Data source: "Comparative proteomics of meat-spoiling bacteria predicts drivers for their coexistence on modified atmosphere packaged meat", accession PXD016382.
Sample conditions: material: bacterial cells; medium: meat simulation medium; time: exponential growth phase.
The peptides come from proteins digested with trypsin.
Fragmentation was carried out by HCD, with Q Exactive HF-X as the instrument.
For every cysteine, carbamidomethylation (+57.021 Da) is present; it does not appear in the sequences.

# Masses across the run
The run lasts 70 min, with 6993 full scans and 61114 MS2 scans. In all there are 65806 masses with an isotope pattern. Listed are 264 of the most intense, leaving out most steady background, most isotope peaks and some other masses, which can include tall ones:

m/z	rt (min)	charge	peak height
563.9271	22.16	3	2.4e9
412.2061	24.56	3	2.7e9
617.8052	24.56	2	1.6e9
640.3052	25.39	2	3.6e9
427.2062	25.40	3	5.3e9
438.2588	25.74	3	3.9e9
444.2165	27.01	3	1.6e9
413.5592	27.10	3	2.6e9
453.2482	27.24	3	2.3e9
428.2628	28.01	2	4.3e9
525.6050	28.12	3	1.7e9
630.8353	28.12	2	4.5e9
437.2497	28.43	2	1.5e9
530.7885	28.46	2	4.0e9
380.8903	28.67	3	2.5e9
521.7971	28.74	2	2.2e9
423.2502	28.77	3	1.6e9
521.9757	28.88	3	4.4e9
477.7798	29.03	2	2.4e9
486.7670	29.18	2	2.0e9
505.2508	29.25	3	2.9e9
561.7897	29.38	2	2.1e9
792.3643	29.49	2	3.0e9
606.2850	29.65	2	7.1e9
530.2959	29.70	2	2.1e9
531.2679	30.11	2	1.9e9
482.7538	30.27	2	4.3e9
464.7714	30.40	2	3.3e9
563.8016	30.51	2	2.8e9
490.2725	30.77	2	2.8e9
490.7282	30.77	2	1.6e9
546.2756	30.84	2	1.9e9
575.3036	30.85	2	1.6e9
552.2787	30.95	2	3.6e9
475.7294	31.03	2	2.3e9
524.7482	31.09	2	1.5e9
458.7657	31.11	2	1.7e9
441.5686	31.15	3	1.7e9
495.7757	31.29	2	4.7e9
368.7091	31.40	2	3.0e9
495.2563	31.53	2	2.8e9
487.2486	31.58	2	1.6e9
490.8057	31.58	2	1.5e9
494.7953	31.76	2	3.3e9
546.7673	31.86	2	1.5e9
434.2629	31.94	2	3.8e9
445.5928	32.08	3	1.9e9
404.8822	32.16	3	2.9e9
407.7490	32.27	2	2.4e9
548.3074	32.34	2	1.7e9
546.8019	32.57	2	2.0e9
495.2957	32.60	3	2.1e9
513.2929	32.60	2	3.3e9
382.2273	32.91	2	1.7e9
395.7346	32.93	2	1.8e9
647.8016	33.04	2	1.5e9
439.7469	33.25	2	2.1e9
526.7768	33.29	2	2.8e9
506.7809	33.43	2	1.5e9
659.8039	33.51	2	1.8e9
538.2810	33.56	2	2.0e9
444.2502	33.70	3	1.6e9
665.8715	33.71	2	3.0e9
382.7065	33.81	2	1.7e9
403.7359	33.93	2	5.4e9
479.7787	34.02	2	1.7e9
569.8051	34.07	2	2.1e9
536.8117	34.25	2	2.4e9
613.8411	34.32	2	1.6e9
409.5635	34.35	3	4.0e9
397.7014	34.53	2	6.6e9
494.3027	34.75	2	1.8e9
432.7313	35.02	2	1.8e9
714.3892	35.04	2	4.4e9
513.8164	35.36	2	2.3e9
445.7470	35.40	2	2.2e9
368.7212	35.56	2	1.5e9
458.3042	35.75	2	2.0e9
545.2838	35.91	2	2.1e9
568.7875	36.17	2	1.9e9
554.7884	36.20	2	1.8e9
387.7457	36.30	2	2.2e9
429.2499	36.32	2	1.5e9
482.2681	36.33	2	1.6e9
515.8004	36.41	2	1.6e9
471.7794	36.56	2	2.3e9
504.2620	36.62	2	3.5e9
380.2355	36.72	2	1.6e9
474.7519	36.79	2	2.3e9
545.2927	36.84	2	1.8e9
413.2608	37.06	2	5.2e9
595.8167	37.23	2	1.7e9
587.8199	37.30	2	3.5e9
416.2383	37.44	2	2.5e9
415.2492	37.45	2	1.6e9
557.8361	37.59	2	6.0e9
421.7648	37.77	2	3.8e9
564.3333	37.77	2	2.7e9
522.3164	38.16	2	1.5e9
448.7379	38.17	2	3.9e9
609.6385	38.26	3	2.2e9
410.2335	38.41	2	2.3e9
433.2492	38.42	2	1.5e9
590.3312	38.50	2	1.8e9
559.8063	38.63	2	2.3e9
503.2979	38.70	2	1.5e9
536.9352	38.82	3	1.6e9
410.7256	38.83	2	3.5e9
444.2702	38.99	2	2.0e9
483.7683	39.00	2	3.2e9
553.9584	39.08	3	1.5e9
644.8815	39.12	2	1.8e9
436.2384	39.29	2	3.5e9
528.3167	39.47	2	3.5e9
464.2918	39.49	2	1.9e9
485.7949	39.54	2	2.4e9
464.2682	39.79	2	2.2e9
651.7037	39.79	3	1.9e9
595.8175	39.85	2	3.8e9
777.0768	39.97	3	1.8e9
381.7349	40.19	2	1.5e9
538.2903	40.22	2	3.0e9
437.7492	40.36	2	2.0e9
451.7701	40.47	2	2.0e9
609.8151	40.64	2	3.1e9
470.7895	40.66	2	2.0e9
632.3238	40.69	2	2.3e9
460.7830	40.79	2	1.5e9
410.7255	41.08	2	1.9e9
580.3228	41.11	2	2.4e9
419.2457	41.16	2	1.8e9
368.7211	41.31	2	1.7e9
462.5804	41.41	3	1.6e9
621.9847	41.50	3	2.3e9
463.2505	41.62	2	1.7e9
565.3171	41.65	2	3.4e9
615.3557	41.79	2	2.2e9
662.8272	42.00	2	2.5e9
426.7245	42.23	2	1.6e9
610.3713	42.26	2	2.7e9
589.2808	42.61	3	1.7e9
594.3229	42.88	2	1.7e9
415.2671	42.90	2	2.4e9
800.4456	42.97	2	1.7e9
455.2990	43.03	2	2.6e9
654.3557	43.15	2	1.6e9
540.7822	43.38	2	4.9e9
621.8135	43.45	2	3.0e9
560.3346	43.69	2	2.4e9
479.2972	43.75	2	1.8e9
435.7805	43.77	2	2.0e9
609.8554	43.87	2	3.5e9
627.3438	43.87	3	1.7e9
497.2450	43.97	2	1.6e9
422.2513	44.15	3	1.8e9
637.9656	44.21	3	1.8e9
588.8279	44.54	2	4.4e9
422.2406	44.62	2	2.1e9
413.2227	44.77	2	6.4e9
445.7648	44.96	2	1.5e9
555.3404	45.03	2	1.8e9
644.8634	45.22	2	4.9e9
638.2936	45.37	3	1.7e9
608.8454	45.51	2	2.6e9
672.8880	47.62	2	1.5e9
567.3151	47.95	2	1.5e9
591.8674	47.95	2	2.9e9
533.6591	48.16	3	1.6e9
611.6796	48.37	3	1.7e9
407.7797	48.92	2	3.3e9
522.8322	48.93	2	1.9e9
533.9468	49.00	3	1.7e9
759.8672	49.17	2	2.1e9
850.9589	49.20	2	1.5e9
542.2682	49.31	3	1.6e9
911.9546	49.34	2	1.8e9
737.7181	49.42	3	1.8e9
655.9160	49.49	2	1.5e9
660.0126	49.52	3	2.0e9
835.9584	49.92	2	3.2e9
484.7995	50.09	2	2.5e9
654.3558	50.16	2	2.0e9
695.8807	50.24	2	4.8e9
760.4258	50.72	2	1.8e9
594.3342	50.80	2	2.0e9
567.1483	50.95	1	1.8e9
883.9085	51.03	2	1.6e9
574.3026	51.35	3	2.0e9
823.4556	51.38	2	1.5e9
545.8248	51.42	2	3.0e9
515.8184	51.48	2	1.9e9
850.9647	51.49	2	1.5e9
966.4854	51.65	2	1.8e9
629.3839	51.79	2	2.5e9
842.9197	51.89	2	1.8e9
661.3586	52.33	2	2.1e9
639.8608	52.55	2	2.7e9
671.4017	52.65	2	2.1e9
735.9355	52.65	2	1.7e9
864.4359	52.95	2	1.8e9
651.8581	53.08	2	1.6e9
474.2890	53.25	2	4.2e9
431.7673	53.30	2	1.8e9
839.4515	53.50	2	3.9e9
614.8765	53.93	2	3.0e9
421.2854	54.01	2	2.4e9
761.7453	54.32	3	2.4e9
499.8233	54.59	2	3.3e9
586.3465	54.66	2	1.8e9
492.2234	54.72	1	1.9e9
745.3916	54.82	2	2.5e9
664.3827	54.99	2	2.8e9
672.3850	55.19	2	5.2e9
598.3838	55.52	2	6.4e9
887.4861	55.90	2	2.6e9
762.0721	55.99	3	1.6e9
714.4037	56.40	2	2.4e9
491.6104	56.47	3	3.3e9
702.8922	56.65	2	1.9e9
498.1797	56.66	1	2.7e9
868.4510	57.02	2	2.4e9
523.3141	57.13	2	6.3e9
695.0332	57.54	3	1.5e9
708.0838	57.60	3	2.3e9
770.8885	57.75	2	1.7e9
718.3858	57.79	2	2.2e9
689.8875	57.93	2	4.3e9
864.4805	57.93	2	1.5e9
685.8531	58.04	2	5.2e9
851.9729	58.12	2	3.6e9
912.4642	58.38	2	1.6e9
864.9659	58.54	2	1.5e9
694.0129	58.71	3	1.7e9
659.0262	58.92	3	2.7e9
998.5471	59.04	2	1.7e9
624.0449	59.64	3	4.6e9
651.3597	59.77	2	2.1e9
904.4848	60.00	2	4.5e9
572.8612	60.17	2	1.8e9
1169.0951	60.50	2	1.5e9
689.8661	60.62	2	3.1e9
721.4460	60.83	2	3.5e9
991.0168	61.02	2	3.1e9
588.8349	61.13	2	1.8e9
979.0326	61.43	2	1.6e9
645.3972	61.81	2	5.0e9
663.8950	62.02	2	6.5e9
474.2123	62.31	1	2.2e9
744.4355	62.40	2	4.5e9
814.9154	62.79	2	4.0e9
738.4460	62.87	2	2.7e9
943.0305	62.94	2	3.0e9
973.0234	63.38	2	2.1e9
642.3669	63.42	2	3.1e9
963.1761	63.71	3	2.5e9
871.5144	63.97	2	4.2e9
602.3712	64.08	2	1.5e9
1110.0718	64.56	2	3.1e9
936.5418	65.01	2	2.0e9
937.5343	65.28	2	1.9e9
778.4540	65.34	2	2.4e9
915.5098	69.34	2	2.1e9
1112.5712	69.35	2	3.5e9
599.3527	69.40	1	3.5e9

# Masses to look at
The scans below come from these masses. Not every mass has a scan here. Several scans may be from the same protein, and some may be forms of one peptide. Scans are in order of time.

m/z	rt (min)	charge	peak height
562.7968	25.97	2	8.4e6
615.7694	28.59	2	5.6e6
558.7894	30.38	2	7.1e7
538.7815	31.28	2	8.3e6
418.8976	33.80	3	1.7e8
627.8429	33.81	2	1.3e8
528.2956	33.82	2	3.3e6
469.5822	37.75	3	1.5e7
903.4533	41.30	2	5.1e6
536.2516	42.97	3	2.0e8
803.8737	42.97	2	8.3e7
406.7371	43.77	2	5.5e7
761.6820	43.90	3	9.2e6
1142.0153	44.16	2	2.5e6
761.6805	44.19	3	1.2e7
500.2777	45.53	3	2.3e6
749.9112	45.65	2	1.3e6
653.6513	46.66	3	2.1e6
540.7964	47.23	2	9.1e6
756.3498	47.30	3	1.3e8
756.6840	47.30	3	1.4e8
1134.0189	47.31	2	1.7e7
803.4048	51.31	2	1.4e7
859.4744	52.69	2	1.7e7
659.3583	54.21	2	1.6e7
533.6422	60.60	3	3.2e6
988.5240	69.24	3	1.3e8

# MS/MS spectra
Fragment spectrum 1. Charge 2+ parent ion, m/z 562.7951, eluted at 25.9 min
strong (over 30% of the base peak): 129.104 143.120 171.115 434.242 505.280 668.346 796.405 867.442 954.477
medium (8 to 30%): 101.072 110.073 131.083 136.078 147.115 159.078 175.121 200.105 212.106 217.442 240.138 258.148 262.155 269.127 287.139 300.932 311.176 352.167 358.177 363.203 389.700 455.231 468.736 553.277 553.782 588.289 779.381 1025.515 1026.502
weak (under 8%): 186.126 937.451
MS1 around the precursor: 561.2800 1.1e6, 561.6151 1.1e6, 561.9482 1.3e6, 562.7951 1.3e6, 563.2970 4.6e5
Proposed sequence: VASAQYAATSR (secure, 99%)
What each peak is: y1 +R (175.121), y2 +S (262.155), y3 +T (363.203), y4 +A (434.242), y5 +A (505.280), y6 +Y (668.346), y7 +Q (796.405), y8 +A (867.442), y9 +S (954.477), y10 +A (1025.515), b2 +VA (171.115), b3 +S (258.148), y7-NH3 (779.381), y7-H2O^2 (389.700), y9-NH3 (937.451), y9-H2O^2 (468.736), b3-H2O (240.138), b4-H2O (311.176), a2 (143.120), int. AS-CO (131.083), int. AS (159.078), int. AQ (200.105), int. SAQ-H2O (269.127), int. SAQ (287.139), int. ASAQ (358.177), immonium Q (101.072), immonium Y (136.078)

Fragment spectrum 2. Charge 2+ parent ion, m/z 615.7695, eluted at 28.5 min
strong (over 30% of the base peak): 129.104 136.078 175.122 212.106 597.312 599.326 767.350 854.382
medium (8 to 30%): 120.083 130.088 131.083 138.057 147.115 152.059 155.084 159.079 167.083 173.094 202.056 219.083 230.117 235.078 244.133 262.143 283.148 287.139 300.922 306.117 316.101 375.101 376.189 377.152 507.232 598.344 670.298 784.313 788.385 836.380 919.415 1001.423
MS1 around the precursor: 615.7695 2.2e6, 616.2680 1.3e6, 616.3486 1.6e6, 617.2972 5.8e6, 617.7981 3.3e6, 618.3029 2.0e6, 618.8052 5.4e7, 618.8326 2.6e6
Proposed sequence: ASAM[Oxidation]SPYMNDK (secure, 99%)
What each peak is: y1 +K (147.115), y2 +D (262.143), y3 +N (376.189), y4 +M (507.232), y5 +Y (670.298), y6 +P (767.350), y7 +S (854.382), y8 +M[Oxidation] (1001.423), b2 +AS (159.079), b3 +A (230.117), b4 +M[Oxidation] (377.152), y1-H2O (129.104), y1-NH3 (130.088), y2-H2O (244.133), y7-H2O (836.380), b3-H2O (212.106), a2 (131.083), int. AM[Oxidation] (219.083), int. M[Oxidation]S (235.078), int. SAM[Oxidation] (306.117), immonium Y (136.078)

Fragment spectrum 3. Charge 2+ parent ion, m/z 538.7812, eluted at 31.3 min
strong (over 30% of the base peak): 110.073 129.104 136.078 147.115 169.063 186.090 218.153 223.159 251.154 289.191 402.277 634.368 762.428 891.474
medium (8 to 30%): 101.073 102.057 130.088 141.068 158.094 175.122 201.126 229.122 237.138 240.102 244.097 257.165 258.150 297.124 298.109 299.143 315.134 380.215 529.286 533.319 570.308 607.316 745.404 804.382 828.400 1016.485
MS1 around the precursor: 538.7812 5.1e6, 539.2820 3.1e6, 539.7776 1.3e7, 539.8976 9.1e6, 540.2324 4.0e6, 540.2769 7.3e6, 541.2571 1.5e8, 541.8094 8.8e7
Proposed sequence: ANEQTMLAAK (secure, 99%)
What each peak is: y1 +K (147.115), y2 +A (218.153), y3 +A (289.191), y4 +L (402.277), y5 +M (533.319), y6 +T (634.368), y7 +Q (762.428), y8 +E (891.474), b2 +AN (186.090), b3 +E (315.134), y1-H2O (129.104), y1-NH3 (130.088), y2-NH3 (201.126), y7-NH3 (745.404), b2-NH3 (169.063), b3-H2O (297.124), b3-NH3 (298.109), a2 (158.094), int. NE (244.097), immonium Q (101.073), immonium E (102.057)

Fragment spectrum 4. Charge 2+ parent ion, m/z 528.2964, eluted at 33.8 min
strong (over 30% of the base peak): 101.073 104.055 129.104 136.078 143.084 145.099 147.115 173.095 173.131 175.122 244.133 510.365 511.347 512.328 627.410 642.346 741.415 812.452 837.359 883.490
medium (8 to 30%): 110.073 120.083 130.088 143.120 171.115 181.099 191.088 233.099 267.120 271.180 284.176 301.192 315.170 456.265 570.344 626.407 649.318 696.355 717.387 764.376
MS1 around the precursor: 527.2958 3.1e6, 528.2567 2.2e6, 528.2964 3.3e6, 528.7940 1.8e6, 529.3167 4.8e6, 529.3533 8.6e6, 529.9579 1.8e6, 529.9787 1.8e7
Proposed sequence: TAAAVWTAHK (secure, 99%)
What each peak is: y1 +K (147.115), y2 +H (284.176), y4 +TA (456.265), y5 +W (642.346), y6 +V (741.415), y7 +A (812.452), y8 +A (883.490), b2 +TA (173.095), b3 +A (244.133), b4 +A (315.170), y1-H2O (129.104), y1-NH3 (130.088), a2 (145.099), immonium H (110.073)

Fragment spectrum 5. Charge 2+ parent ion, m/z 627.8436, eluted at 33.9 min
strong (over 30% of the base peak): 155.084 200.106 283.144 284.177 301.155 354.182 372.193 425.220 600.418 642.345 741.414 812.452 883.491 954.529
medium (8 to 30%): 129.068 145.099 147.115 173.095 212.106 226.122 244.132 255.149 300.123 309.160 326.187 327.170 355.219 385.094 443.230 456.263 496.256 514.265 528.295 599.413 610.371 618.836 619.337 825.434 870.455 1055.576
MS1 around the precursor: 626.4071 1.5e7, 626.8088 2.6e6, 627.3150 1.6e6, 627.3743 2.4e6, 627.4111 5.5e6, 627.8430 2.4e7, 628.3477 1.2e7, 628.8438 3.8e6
Against scan 4, this peptide measures about 199.09 Da heavier. The two peak together, so the shorter may have broken off the longer in the ion source. Recurring here: that scan's y1, y2, y4, y5, y6, y7 and y8. Moved by the same mass: that scan's b2 to 372.193 (b5 here), b3 to 443.230 (b6 here), b4 to 514.265 (b7 here).
Proposed sequence: AGATAAAVWTAHK (secure, 99%)
What each peak is: y1 +K (147.115), y2 +H (284.177), y4 +TA (456.263), y5 +W (642.345), y6 +V (741.414), y7 +A (812.452), y8 +A (883.491), y9 +A (954.529), y10 +T (1055.576), y10^2 (528.295), b2 +AG (129.068), b3 +A (200.106), b4 +T (301.155), b5 +A (372.193), b6 +A (443.230), b7 +A (514.265), b4-H2O (283.144), b5-H2O (354.182), b6-H2O (425.220), b7-H2O (496.256), precursor-H2O^2 (618.836), int. AT-CO (145.099), int. AT-H2O (155.084), int. AT (173.095), int. ATA-H2O (226.122), int. ATA (244.132), precursor-H2O^2 M+1 (619.337)

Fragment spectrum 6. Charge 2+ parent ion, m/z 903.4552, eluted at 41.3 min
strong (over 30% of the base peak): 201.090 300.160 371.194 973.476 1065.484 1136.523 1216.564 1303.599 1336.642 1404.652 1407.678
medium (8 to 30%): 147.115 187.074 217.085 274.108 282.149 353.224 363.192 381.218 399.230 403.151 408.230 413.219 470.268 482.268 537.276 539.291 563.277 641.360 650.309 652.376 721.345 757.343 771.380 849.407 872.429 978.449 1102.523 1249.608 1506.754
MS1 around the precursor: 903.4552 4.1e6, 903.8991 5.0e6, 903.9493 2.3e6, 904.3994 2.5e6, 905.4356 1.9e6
Proposed sequence: EAVVASLASEQASAESEK (secure, 99%)
What each peak is: y1 +K (147.115), y3 +SE (363.192), y5 +AE (563.277), y6 +S (650.309), y7 +A (721.345), y8 +Q (849.407), y9 +E (978.449), y10 +S (1065.484), y11 +A (1136.523), y12 +L (1249.608), y13 +S (1336.642), y14 +A (1407.678), y15 +V (1506.754), b2 +EA (201.090), b3 +V (300.160), b4 +V (399.230), b5 +A (470.268), b3-H2O (282.149), b4-H2O (381.218), b6-H2O (539.291), b7-H2O (652.376)
Probably mixed in: TDGETSNETTSFENFK/2 at m/z 903.90, with b2 (217.085), b3 (274.108), b4 (403.151), y3 (408.230), y4 (537.276), y6 (771.380), y7 (872.429), y8 (973.476), y9 (1102.523), y10 (1216.564), y11 (1303.599), y12 (1404.652)

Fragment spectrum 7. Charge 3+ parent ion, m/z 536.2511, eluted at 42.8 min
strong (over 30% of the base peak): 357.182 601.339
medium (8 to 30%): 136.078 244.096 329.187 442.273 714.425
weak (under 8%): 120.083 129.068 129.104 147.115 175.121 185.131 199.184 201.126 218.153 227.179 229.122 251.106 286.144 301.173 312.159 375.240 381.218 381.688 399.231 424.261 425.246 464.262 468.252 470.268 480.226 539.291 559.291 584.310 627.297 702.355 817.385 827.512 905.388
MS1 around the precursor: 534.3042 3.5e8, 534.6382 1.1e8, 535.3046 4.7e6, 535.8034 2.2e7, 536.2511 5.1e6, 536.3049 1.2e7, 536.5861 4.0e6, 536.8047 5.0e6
Proposed sequence: LNHDFYDYASYAK (secure, 99%)
What each peak is: y1 +K (147.115), y2 +A (218.153), y3 +Y (381.218), y4 +S (468.252), y5 +A (539.291), y6 +Y (702.355), y7 +D (817.385), b4 (480.226), b5 +F (627.297), b7 +YD (905.388), y1-H2O (129.104), y2-NH3 (201.126), immonium F (120.083), immonium Y (136.078)
Probably mixed in: AGDIIPEVTR/2 at m/z 535.80, with b2 (129.068), y1 (175.121), b3 (244.096), b4 (357.182), y3 (375.240), b5 (470.268), y5 (601.339), y6 (714.425), y7 (827.512)

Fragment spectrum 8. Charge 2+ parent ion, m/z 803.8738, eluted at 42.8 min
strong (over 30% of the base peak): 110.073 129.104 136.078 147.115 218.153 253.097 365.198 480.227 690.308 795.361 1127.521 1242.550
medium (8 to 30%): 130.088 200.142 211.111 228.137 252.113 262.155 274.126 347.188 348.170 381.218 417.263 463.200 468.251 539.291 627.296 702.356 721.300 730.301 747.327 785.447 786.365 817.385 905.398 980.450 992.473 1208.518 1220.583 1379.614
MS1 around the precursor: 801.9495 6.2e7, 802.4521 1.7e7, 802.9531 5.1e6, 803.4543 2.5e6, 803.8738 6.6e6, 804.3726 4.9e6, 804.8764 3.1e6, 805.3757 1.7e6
The same neutral mass as scan 7, in a different charge state and at about the same time. Shared peaks include that scan's b7, y1, y2, y3, y4, y5, y6 and y7.
Proposed sequence: LNHDFYDYASYAK (secure, 99%)
What each peak is: y1 +K (147.115), y2 +A (218.153), y3 +Y (381.218), y4 +S (468.251), y5 +A (539.291), y6 +Y (702.356), y7 +D (817.385), y8 +Y (980.450), y9 +F (1127.521), y10 +D (1242.550), y11 +H (1379.614), y11^2 (690.308), y12^2 +N (747.327), b2 +LN (228.137), b3 +H (365.198), b4 +D (480.227), b5 +F (627.296), b7 +YD (905.398), y1-H2O (129.104), y1-NH3 (130.088), b2-NH3 (211.111), b3-H2O (347.188), b3-NH3 (348.170), b4-NH3 (463.200), b10-H2O (1208.518), a2 (200.142), precursor-NH3^2 (795.361), int. NH (252.113), int. HD (253.097), immonium H (110.073), immonium Y (136.078)

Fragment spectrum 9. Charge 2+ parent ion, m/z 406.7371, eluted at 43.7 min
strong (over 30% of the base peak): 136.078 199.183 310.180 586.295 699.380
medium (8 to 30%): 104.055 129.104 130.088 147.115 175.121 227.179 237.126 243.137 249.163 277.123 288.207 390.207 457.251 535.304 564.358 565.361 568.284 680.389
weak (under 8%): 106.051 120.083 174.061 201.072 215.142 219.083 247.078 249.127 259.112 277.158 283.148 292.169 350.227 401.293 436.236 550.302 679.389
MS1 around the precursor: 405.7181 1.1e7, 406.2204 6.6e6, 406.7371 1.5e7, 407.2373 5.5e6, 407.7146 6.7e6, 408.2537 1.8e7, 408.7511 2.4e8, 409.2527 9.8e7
Proposed sequence: unidentified

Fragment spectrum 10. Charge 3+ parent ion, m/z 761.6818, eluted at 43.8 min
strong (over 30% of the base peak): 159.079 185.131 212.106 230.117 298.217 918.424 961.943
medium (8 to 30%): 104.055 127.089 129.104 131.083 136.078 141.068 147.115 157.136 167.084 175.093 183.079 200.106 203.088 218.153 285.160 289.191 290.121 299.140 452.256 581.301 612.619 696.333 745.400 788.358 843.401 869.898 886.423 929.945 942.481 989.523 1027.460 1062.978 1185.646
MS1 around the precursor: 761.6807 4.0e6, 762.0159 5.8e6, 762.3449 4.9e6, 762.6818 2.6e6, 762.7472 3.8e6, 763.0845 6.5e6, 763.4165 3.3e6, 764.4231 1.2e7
Compared with scan 2, the neutral mass is about 1052.50 Da heavier. Recurring here: scan 2's b2, b3 and y1.
Proposed sequence: ASAMSPYM[Oxidation]NDKEVFDEYAAK (secure, 99%)
What each peak is: y1 +K (147.115), y2 +A (218.153), y3 +A (289.191), y4 +Y (452.256), y5 +E (581.301), y6 +D (696.333), y7 +F (843.401), y13^2 (788.358), y14^2 +Y (869.898), y15^2 +P (918.424), y16^2 +S (961.943), y17^2 +M (1027.460), y18^2 +A (1062.978), b2 +AS (159.079), b3 +A (230.117), y1-H2O (129.104), y15-CH4SO^2 (886.423), y16-CH4SO^2 (929.945), b2-H2O (141.068), b3-H2O (212.106), a2 (131.083), int. AM-CO (175.093), int. AM (203.088), int. SAM (290.121), immonium M (104.055), immonium Y (136.078)

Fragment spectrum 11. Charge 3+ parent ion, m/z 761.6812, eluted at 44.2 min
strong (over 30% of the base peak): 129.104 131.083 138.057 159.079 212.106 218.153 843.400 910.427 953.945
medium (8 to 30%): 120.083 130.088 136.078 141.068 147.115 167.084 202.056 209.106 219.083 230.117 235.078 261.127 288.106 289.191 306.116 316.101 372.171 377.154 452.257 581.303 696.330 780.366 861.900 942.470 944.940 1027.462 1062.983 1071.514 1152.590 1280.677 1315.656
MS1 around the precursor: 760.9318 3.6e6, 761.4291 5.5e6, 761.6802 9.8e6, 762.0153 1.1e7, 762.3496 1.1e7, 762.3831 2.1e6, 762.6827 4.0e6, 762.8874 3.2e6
The same precursor as scan 10 and at about the same time. A modification may sit on another residue here, which would move the fragments between the two sites. Shared peaks include scan 10's y2, y3, y4, y5, y6, y7, y17^2 and y18^2.
Proposed sequence: ASAM[Oxidation]SPYMNDKEVFDEYAAK (secure, 99%)
What each peak is: y1 +K (147.115), y2 +A (218.153), y3 +A (289.191), y4 +Y (452.257), y5 +E (581.303), y6 +D (696.330), y7 +F (843.400), y8 +V (942.470), y9 +E (1071.514), y13^2 (780.366), y14^2 +Y (861.900), y15^2 +P (910.427), y16^2 +S (953.945), y17^2 +M[Oxidation] (1027.462), y18^2 +A (1062.983), b2 +AS (159.079), b3 +A (230.117), b4 +M[Oxidation] (377.154), y1-H2O (129.104), y1-NH3 (130.088), y16-H2O^2 (944.940), b2-H2O (141.068), b3-H2O (212.106), a2 (131.083), int. AM[Oxidation] (219.083), int. M[Oxidation]S (235.078), int. PY (261.127), int. SAM[Oxidation]-H2O (288.106), int. SAM[Oxidation] (306.116), immonium F (120.083), immonium Y (136.078)

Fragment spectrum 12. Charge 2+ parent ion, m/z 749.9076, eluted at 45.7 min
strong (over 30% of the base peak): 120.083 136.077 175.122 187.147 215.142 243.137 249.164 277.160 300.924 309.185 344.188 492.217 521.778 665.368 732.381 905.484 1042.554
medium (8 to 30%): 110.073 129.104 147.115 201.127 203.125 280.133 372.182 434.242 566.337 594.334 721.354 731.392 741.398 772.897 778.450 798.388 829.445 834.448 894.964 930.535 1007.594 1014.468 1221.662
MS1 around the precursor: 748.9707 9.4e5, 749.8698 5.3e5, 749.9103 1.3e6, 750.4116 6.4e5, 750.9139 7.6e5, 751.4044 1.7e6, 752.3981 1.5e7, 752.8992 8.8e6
Proposed sequence: TIELHALTKPDFN (uncertain, 50%) / TIEIHALTKPDFN (uncertain, 50%)
Leucine and isoleucine cannot be told apart here.
What each peak is under the best match: y2 +FN (280.133), y4 +PD (492.217), y6 +TK (721.354), y7 +L (834.448), y8 +A (905.484), y9 +H (1042.554), y9^2 (521.778), b2 +TI (215.142), b3 +E (344.188), b5 +LH (594.334), b6 +A (665.368), b7 +L (778.450), b9 +TK (1007.594), a2 (187.147), a5 (566.337), precursor-NH3^2 (741.398), int. IE (243.137), immonium H (110.073), immonium F (120.083)

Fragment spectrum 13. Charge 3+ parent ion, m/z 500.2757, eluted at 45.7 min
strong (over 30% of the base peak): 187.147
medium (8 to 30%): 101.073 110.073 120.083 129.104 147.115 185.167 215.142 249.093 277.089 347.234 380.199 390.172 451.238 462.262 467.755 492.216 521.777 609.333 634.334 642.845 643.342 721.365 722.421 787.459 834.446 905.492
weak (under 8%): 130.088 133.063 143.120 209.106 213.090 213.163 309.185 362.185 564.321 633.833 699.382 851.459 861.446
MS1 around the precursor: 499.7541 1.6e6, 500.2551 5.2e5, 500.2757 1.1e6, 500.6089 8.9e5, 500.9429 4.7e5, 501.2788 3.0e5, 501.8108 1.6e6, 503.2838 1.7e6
Proposed sequence: TIELHALTKPDFN (uncertain, 50%) / TIEIHALTKPDFN (uncertain, 50%)
Leucine and isoleucine cannot be told apart here.
What each peak is under the best match: y1 +N (133.063), y4 +PDF (492.216), y6 +TK (721.365), y7 +L (834.446), y8 +A (905.492), y9^2 +H (521.777), y11^2 +EL (642.845), y12^2 +I (699.382), b2 +TI (215.142), y11-H2O^2 (633.833), y11-NH3^2 (634.334), a2 (187.147), int. HA (209.106), int. PD (213.090), int. ELH-H2O (362.185), int. ELH (380.199), int. ELHA (451.238), immonium H (110.073), immonium F (120.083), y11^2 M+1 (643.342)

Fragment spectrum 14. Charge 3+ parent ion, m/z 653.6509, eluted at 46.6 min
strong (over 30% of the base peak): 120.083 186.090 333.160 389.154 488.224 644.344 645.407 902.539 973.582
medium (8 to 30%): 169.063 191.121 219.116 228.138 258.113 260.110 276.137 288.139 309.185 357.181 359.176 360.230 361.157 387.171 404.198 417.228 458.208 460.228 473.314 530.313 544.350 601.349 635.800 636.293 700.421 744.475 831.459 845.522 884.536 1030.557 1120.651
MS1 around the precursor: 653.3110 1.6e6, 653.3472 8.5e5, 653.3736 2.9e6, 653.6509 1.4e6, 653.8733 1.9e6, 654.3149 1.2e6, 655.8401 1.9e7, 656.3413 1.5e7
Proposed sequence: no reliable match

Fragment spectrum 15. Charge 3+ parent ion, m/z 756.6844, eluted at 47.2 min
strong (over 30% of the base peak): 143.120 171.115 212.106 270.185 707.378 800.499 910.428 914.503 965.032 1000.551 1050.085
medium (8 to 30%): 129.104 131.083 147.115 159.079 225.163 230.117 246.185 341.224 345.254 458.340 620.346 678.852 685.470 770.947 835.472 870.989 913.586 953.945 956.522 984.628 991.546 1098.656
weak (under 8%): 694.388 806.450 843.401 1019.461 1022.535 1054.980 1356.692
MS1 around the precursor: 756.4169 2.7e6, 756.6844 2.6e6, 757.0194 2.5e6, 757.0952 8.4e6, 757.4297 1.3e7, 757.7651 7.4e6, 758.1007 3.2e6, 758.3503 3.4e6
Proposed sequence: ASAMSPYMNDKEVFDEYAAK at M+1 (probable, 90%)
What each peak is: y1 +K (147.115), y7 (843.401), y15^2 (910.428), y16^2 +S (953.945), y17^2 +M (1019.461), y18^2 +A (1054.980), b2 +AS (159.079), b3 +A (230.117), y1-H2O (129.104), b3-H2O (212.106), a2 (131.083)

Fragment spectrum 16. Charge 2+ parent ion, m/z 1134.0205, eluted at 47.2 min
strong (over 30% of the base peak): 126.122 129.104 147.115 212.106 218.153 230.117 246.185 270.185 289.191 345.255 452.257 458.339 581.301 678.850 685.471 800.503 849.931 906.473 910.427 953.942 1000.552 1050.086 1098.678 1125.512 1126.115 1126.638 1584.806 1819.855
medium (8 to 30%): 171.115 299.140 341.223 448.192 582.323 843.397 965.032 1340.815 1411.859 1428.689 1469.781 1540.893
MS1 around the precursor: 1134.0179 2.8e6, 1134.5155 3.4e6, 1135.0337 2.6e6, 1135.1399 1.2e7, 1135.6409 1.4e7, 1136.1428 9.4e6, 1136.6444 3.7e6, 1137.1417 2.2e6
Relative to scan 11, this peptide measures about 16.00 Da lighter. The peaks in common include that scan's y1, y2, y3, y4, y5, y7, y15^2 and y16^2.
Proposed sequence: ASAMSPYMNDKEVFDEYAAK (secure, 99%)
What each peak is: y1 +K (147.115), y2 +A (218.153), y3 +A (289.191), y4 +Y (452.257), y5 +E (581.301), y7 +FD (843.397), y12 (1428.689), y15 +PYM (1819.855), y15^2 (910.427), y16^2 +S (953.942), b3 +ASA (230.117), b5 +MS (448.192), y1-H2O (129.104), b3-H2O (212.106), precursor-NH3^2 (1125.512)

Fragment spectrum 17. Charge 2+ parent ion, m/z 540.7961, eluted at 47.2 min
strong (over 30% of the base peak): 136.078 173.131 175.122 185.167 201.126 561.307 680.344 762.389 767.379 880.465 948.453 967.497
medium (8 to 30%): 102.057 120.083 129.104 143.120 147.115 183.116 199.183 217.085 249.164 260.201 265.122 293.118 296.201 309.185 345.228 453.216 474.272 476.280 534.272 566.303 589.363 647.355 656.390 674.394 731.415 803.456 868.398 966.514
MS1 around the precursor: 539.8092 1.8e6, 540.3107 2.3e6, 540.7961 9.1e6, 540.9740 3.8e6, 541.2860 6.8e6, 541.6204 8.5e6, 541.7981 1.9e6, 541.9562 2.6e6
Proposed sequence: ISLSNLYDR (secure, 99%)
What each peak is: y1 +R (175.122), y3 +YD (453.216), y4 +L (566.303), y5 +N (680.344), y6 +S (767.379), y7 +L (880.465), y8 +S (967.497), b2 +IS (201.126), b2-H2O (183.116), b3-H2O (296.201), a2 (173.131), immonium Y (136.078)
Probably mixed in: ERFTLDEGLSEAVR/3 at m/z 541.29, with y3 (345.228), y4 (474.272), b4 (534.272), y5 (561.307), y6 (674.394), y7 (731.415), b6 (762.389), b8 (948.453)

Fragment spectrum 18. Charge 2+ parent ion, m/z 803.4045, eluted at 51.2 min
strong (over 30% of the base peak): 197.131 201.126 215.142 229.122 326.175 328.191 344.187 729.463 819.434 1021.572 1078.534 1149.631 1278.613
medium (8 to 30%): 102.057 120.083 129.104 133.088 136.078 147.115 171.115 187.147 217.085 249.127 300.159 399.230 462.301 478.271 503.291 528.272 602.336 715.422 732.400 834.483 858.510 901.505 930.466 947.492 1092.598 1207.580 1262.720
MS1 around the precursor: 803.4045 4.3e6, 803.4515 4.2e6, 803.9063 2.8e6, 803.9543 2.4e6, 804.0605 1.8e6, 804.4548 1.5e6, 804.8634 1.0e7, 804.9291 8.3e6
Proposed sequence: DLVAEMQSTQNELK (secure, 99%)
What each peak is: y1 +K (147.115), y4 +NEL (503.291), y6 +TQ (732.400), y7 +S (819.434), y8 +Q (947.492), y9 +M (1078.534), y10 +E (1207.580), y11 +A (1278.613), b2 +DL (229.122), b3 +V (328.191), b4 +A (399.230), b5 +E (528.272), y1-H2O (129.104), y8-NH3 (930.466), a2 (201.126), int. VAE (300.159), immonium E (102.057)
Probably mixed in: ITEIGAYEGPITLTK/2 at m/z 803.45, with b2 (215.142), b3 (344.187), y4 (462.301), y7 (729.463), y8 (858.510), y9 (1021.572), y11 (1149.631), y12 (1262.720)

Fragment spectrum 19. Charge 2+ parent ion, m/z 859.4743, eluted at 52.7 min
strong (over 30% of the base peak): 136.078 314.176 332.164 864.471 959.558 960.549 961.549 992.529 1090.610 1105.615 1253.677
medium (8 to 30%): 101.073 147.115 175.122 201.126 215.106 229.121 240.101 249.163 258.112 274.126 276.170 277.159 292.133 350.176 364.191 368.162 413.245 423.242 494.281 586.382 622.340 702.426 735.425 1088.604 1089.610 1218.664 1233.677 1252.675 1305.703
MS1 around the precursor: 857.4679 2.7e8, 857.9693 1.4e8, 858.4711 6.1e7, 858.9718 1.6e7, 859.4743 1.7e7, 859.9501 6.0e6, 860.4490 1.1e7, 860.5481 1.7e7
Proposed sequence: VDVVSQMVSANQTLVK (secure, 99%)
What each peak is: y1 +K (147.115), y6 (702.426), y9 +VSA (959.558), y10 +M (1090.610), y11 +Q (1218.664), y12 +S (1305.703), b2 +VD (215.106), b3 +V (314.176), b4 +V (413.245), immonium Q (101.073)
Probably mixed in: EVEQQLQEIQAFTR/2 at m/z 859.95, with y1 (175.122), b2 (229.121), y2 (276.170), y3 (423.242), y4 (494.281), y5 (622.340), y6 (735.425), y7 (864.471), y8 (992.529), y9 (1105.615), y10 (1233.677)

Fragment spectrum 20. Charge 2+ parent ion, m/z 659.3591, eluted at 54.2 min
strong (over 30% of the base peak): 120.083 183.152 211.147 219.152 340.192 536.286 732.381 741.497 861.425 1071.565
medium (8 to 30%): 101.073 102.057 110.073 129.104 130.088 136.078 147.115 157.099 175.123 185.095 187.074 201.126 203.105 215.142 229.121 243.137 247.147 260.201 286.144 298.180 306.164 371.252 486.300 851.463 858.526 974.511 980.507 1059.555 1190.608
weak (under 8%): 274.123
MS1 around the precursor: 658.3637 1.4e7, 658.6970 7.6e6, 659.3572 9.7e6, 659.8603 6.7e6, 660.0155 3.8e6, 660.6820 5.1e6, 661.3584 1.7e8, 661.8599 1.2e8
Proposed sequence: VFPIEPSLEMR (secure, 99%)
What each peak is: y1 +R (175.123), y2 +M (306.164), y6 (732.381), y7 +E (861.425), y8 +I (974.511), y9 +P (1071.565), y9^2 (536.286), b2 +VF (247.147), a2 (219.152), int. PI-CO (183.152), int. PS (185.095), int. SL (201.126), int. PI (211.147), int. IE-CO (215.142), int. IE (243.137), int. PSL (298.180), int. PIE (340.192), immonium E (102.057), immonium F (120.083)
Probably mixed in: VGEIGSFVMATTHYPELK/3 at m/z 660.35, with y1 (147.115), b2 (157.099), y2 (260.201), b3 (286.144), y4 (486.300), y9 (1059.555), y10 (1190.608)

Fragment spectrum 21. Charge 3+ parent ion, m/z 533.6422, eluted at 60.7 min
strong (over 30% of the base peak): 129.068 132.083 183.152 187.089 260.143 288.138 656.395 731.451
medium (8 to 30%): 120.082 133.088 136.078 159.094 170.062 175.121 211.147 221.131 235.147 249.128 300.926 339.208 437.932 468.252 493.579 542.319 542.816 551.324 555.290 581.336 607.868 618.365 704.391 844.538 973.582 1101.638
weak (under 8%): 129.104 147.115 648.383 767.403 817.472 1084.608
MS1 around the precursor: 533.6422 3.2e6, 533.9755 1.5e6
Proposed sequence: no confident match

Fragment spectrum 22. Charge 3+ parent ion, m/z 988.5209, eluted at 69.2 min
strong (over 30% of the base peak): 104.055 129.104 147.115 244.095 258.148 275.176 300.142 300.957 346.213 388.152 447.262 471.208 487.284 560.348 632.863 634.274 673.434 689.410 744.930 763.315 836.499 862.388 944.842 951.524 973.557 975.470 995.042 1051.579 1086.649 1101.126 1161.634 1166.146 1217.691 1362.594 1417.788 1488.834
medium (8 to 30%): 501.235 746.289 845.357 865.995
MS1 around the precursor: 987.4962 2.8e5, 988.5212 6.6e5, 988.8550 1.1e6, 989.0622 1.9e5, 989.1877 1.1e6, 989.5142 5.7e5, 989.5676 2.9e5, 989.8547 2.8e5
Proposed sequence: MPAGNYEVLSGNQIASLMLHYLLTAQK at M+1 (probable, 90%)
What each peak is: y1 +K (147.115), y2 +Q (275.176), y3 +A (346.213), y4 +T (447.262), y5 +L (560.348), y6 +L (673.434), y7 +Y (836.499), y8 +H (973.557), y8^2 (487.284), y9 +L (1086.649), y10 +M (1217.691), y13 +ASL (1488.834), y13^2 (744.930), b3 +MPA (300.142), b5 +GN (471.208), b6 +Y (634.274), b7 +E (763.315), b8 +V (862.388), b9 +L (975.470), y1-H2O (129.104), y2-NH3 (258.148), b7-NH3 (746.289), b8-NH3 (845.357), immonium M (104.055)

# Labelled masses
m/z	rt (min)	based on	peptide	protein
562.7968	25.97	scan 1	VASAQYAATSR	Endopeptidase (A0A7Z8G5E3)
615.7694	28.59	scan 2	ASAM[Oxidation]SPYMNDK	tdc
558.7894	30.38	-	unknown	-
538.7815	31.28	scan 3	ANEQTMLAAK	Endopeptidase (A0A7Z8G5E3)
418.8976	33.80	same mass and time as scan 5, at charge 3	AGATAAAVWTAHK	tdc
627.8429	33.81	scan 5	AGATAAAVWTAHK	tdc
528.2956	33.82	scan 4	TAAAVWTAHK	tdc
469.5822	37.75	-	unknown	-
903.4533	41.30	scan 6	EAVVASLASEQASAESEK	Endopeptidase (A0A7Z8G5E3)
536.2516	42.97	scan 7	LNHDFYDYASYAK	tdc
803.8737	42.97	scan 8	LNHDFYDYASYAK	tdc
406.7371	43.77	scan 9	unknown	-
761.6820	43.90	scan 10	ASAMSPYM[Oxidation]NDKEVFDEYAAK	tdc
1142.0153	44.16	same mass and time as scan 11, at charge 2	ASAM[Oxidation]SPYMNDKEVFDEYAAK	tdc
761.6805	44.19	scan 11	ASAM[Oxidation]SPYMNDKEVFDEYAAK	tdc
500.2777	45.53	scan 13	TIELHALTKPDFN (I or L uncertain)	tdc
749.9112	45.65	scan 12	TIELHALTKPDFN (I or L uncertain)	tdc
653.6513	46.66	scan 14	unknown	-
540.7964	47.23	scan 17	ISLSNLYDR	6-phospho-beta-glucosidase (A0A7Z8CZ20)
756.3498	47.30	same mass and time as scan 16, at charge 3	ASAMSPYMNDKEVFDEYAAK	tdc
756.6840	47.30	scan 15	ASAMSPYMNDKEVFDEYAAK at M+1	tdc
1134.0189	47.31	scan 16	ASAMSPYMNDKEVFDEYAAK	tdc
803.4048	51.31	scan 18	DLVAEMQSTQNELK	Endopeptidase (A0A7Z8G5E3)
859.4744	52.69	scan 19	VDVVSQMVSANQTLVK	Endopeptidase (A0A7Z8G5E3)
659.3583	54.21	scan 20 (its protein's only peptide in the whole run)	VFPIEPSLEMR	Uncharacterized methyltransferase MX635_13655 (A0AAW8RGZ3) (rests on one peptide)
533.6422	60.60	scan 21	unknown	-
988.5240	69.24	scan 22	MPAGNYEVLSGNQIASLMLHYLLTAQK at M+1	Phosphoglucomutase (A0A7Z8D3Z5)

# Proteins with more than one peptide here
- Scans 1, 3, 6, 18 and 19: 5 peptides of Endopeptidase (CKN69_00350, A0A7Z8G5E3). These scans cover residues 70-83, 136-151, 171-180, 196-213 and 318-328 of its 390 residues.
- Scans 2, 4, 5, 7, 8, 10, 11, 12, 13, 15 and 16: 6 peptides of Tyrosine decarboxylase (tdc, A0AAW8R8H0). These scans cover residues 441-453, 491-503, 523-535 and 584-603 of its 620 residues.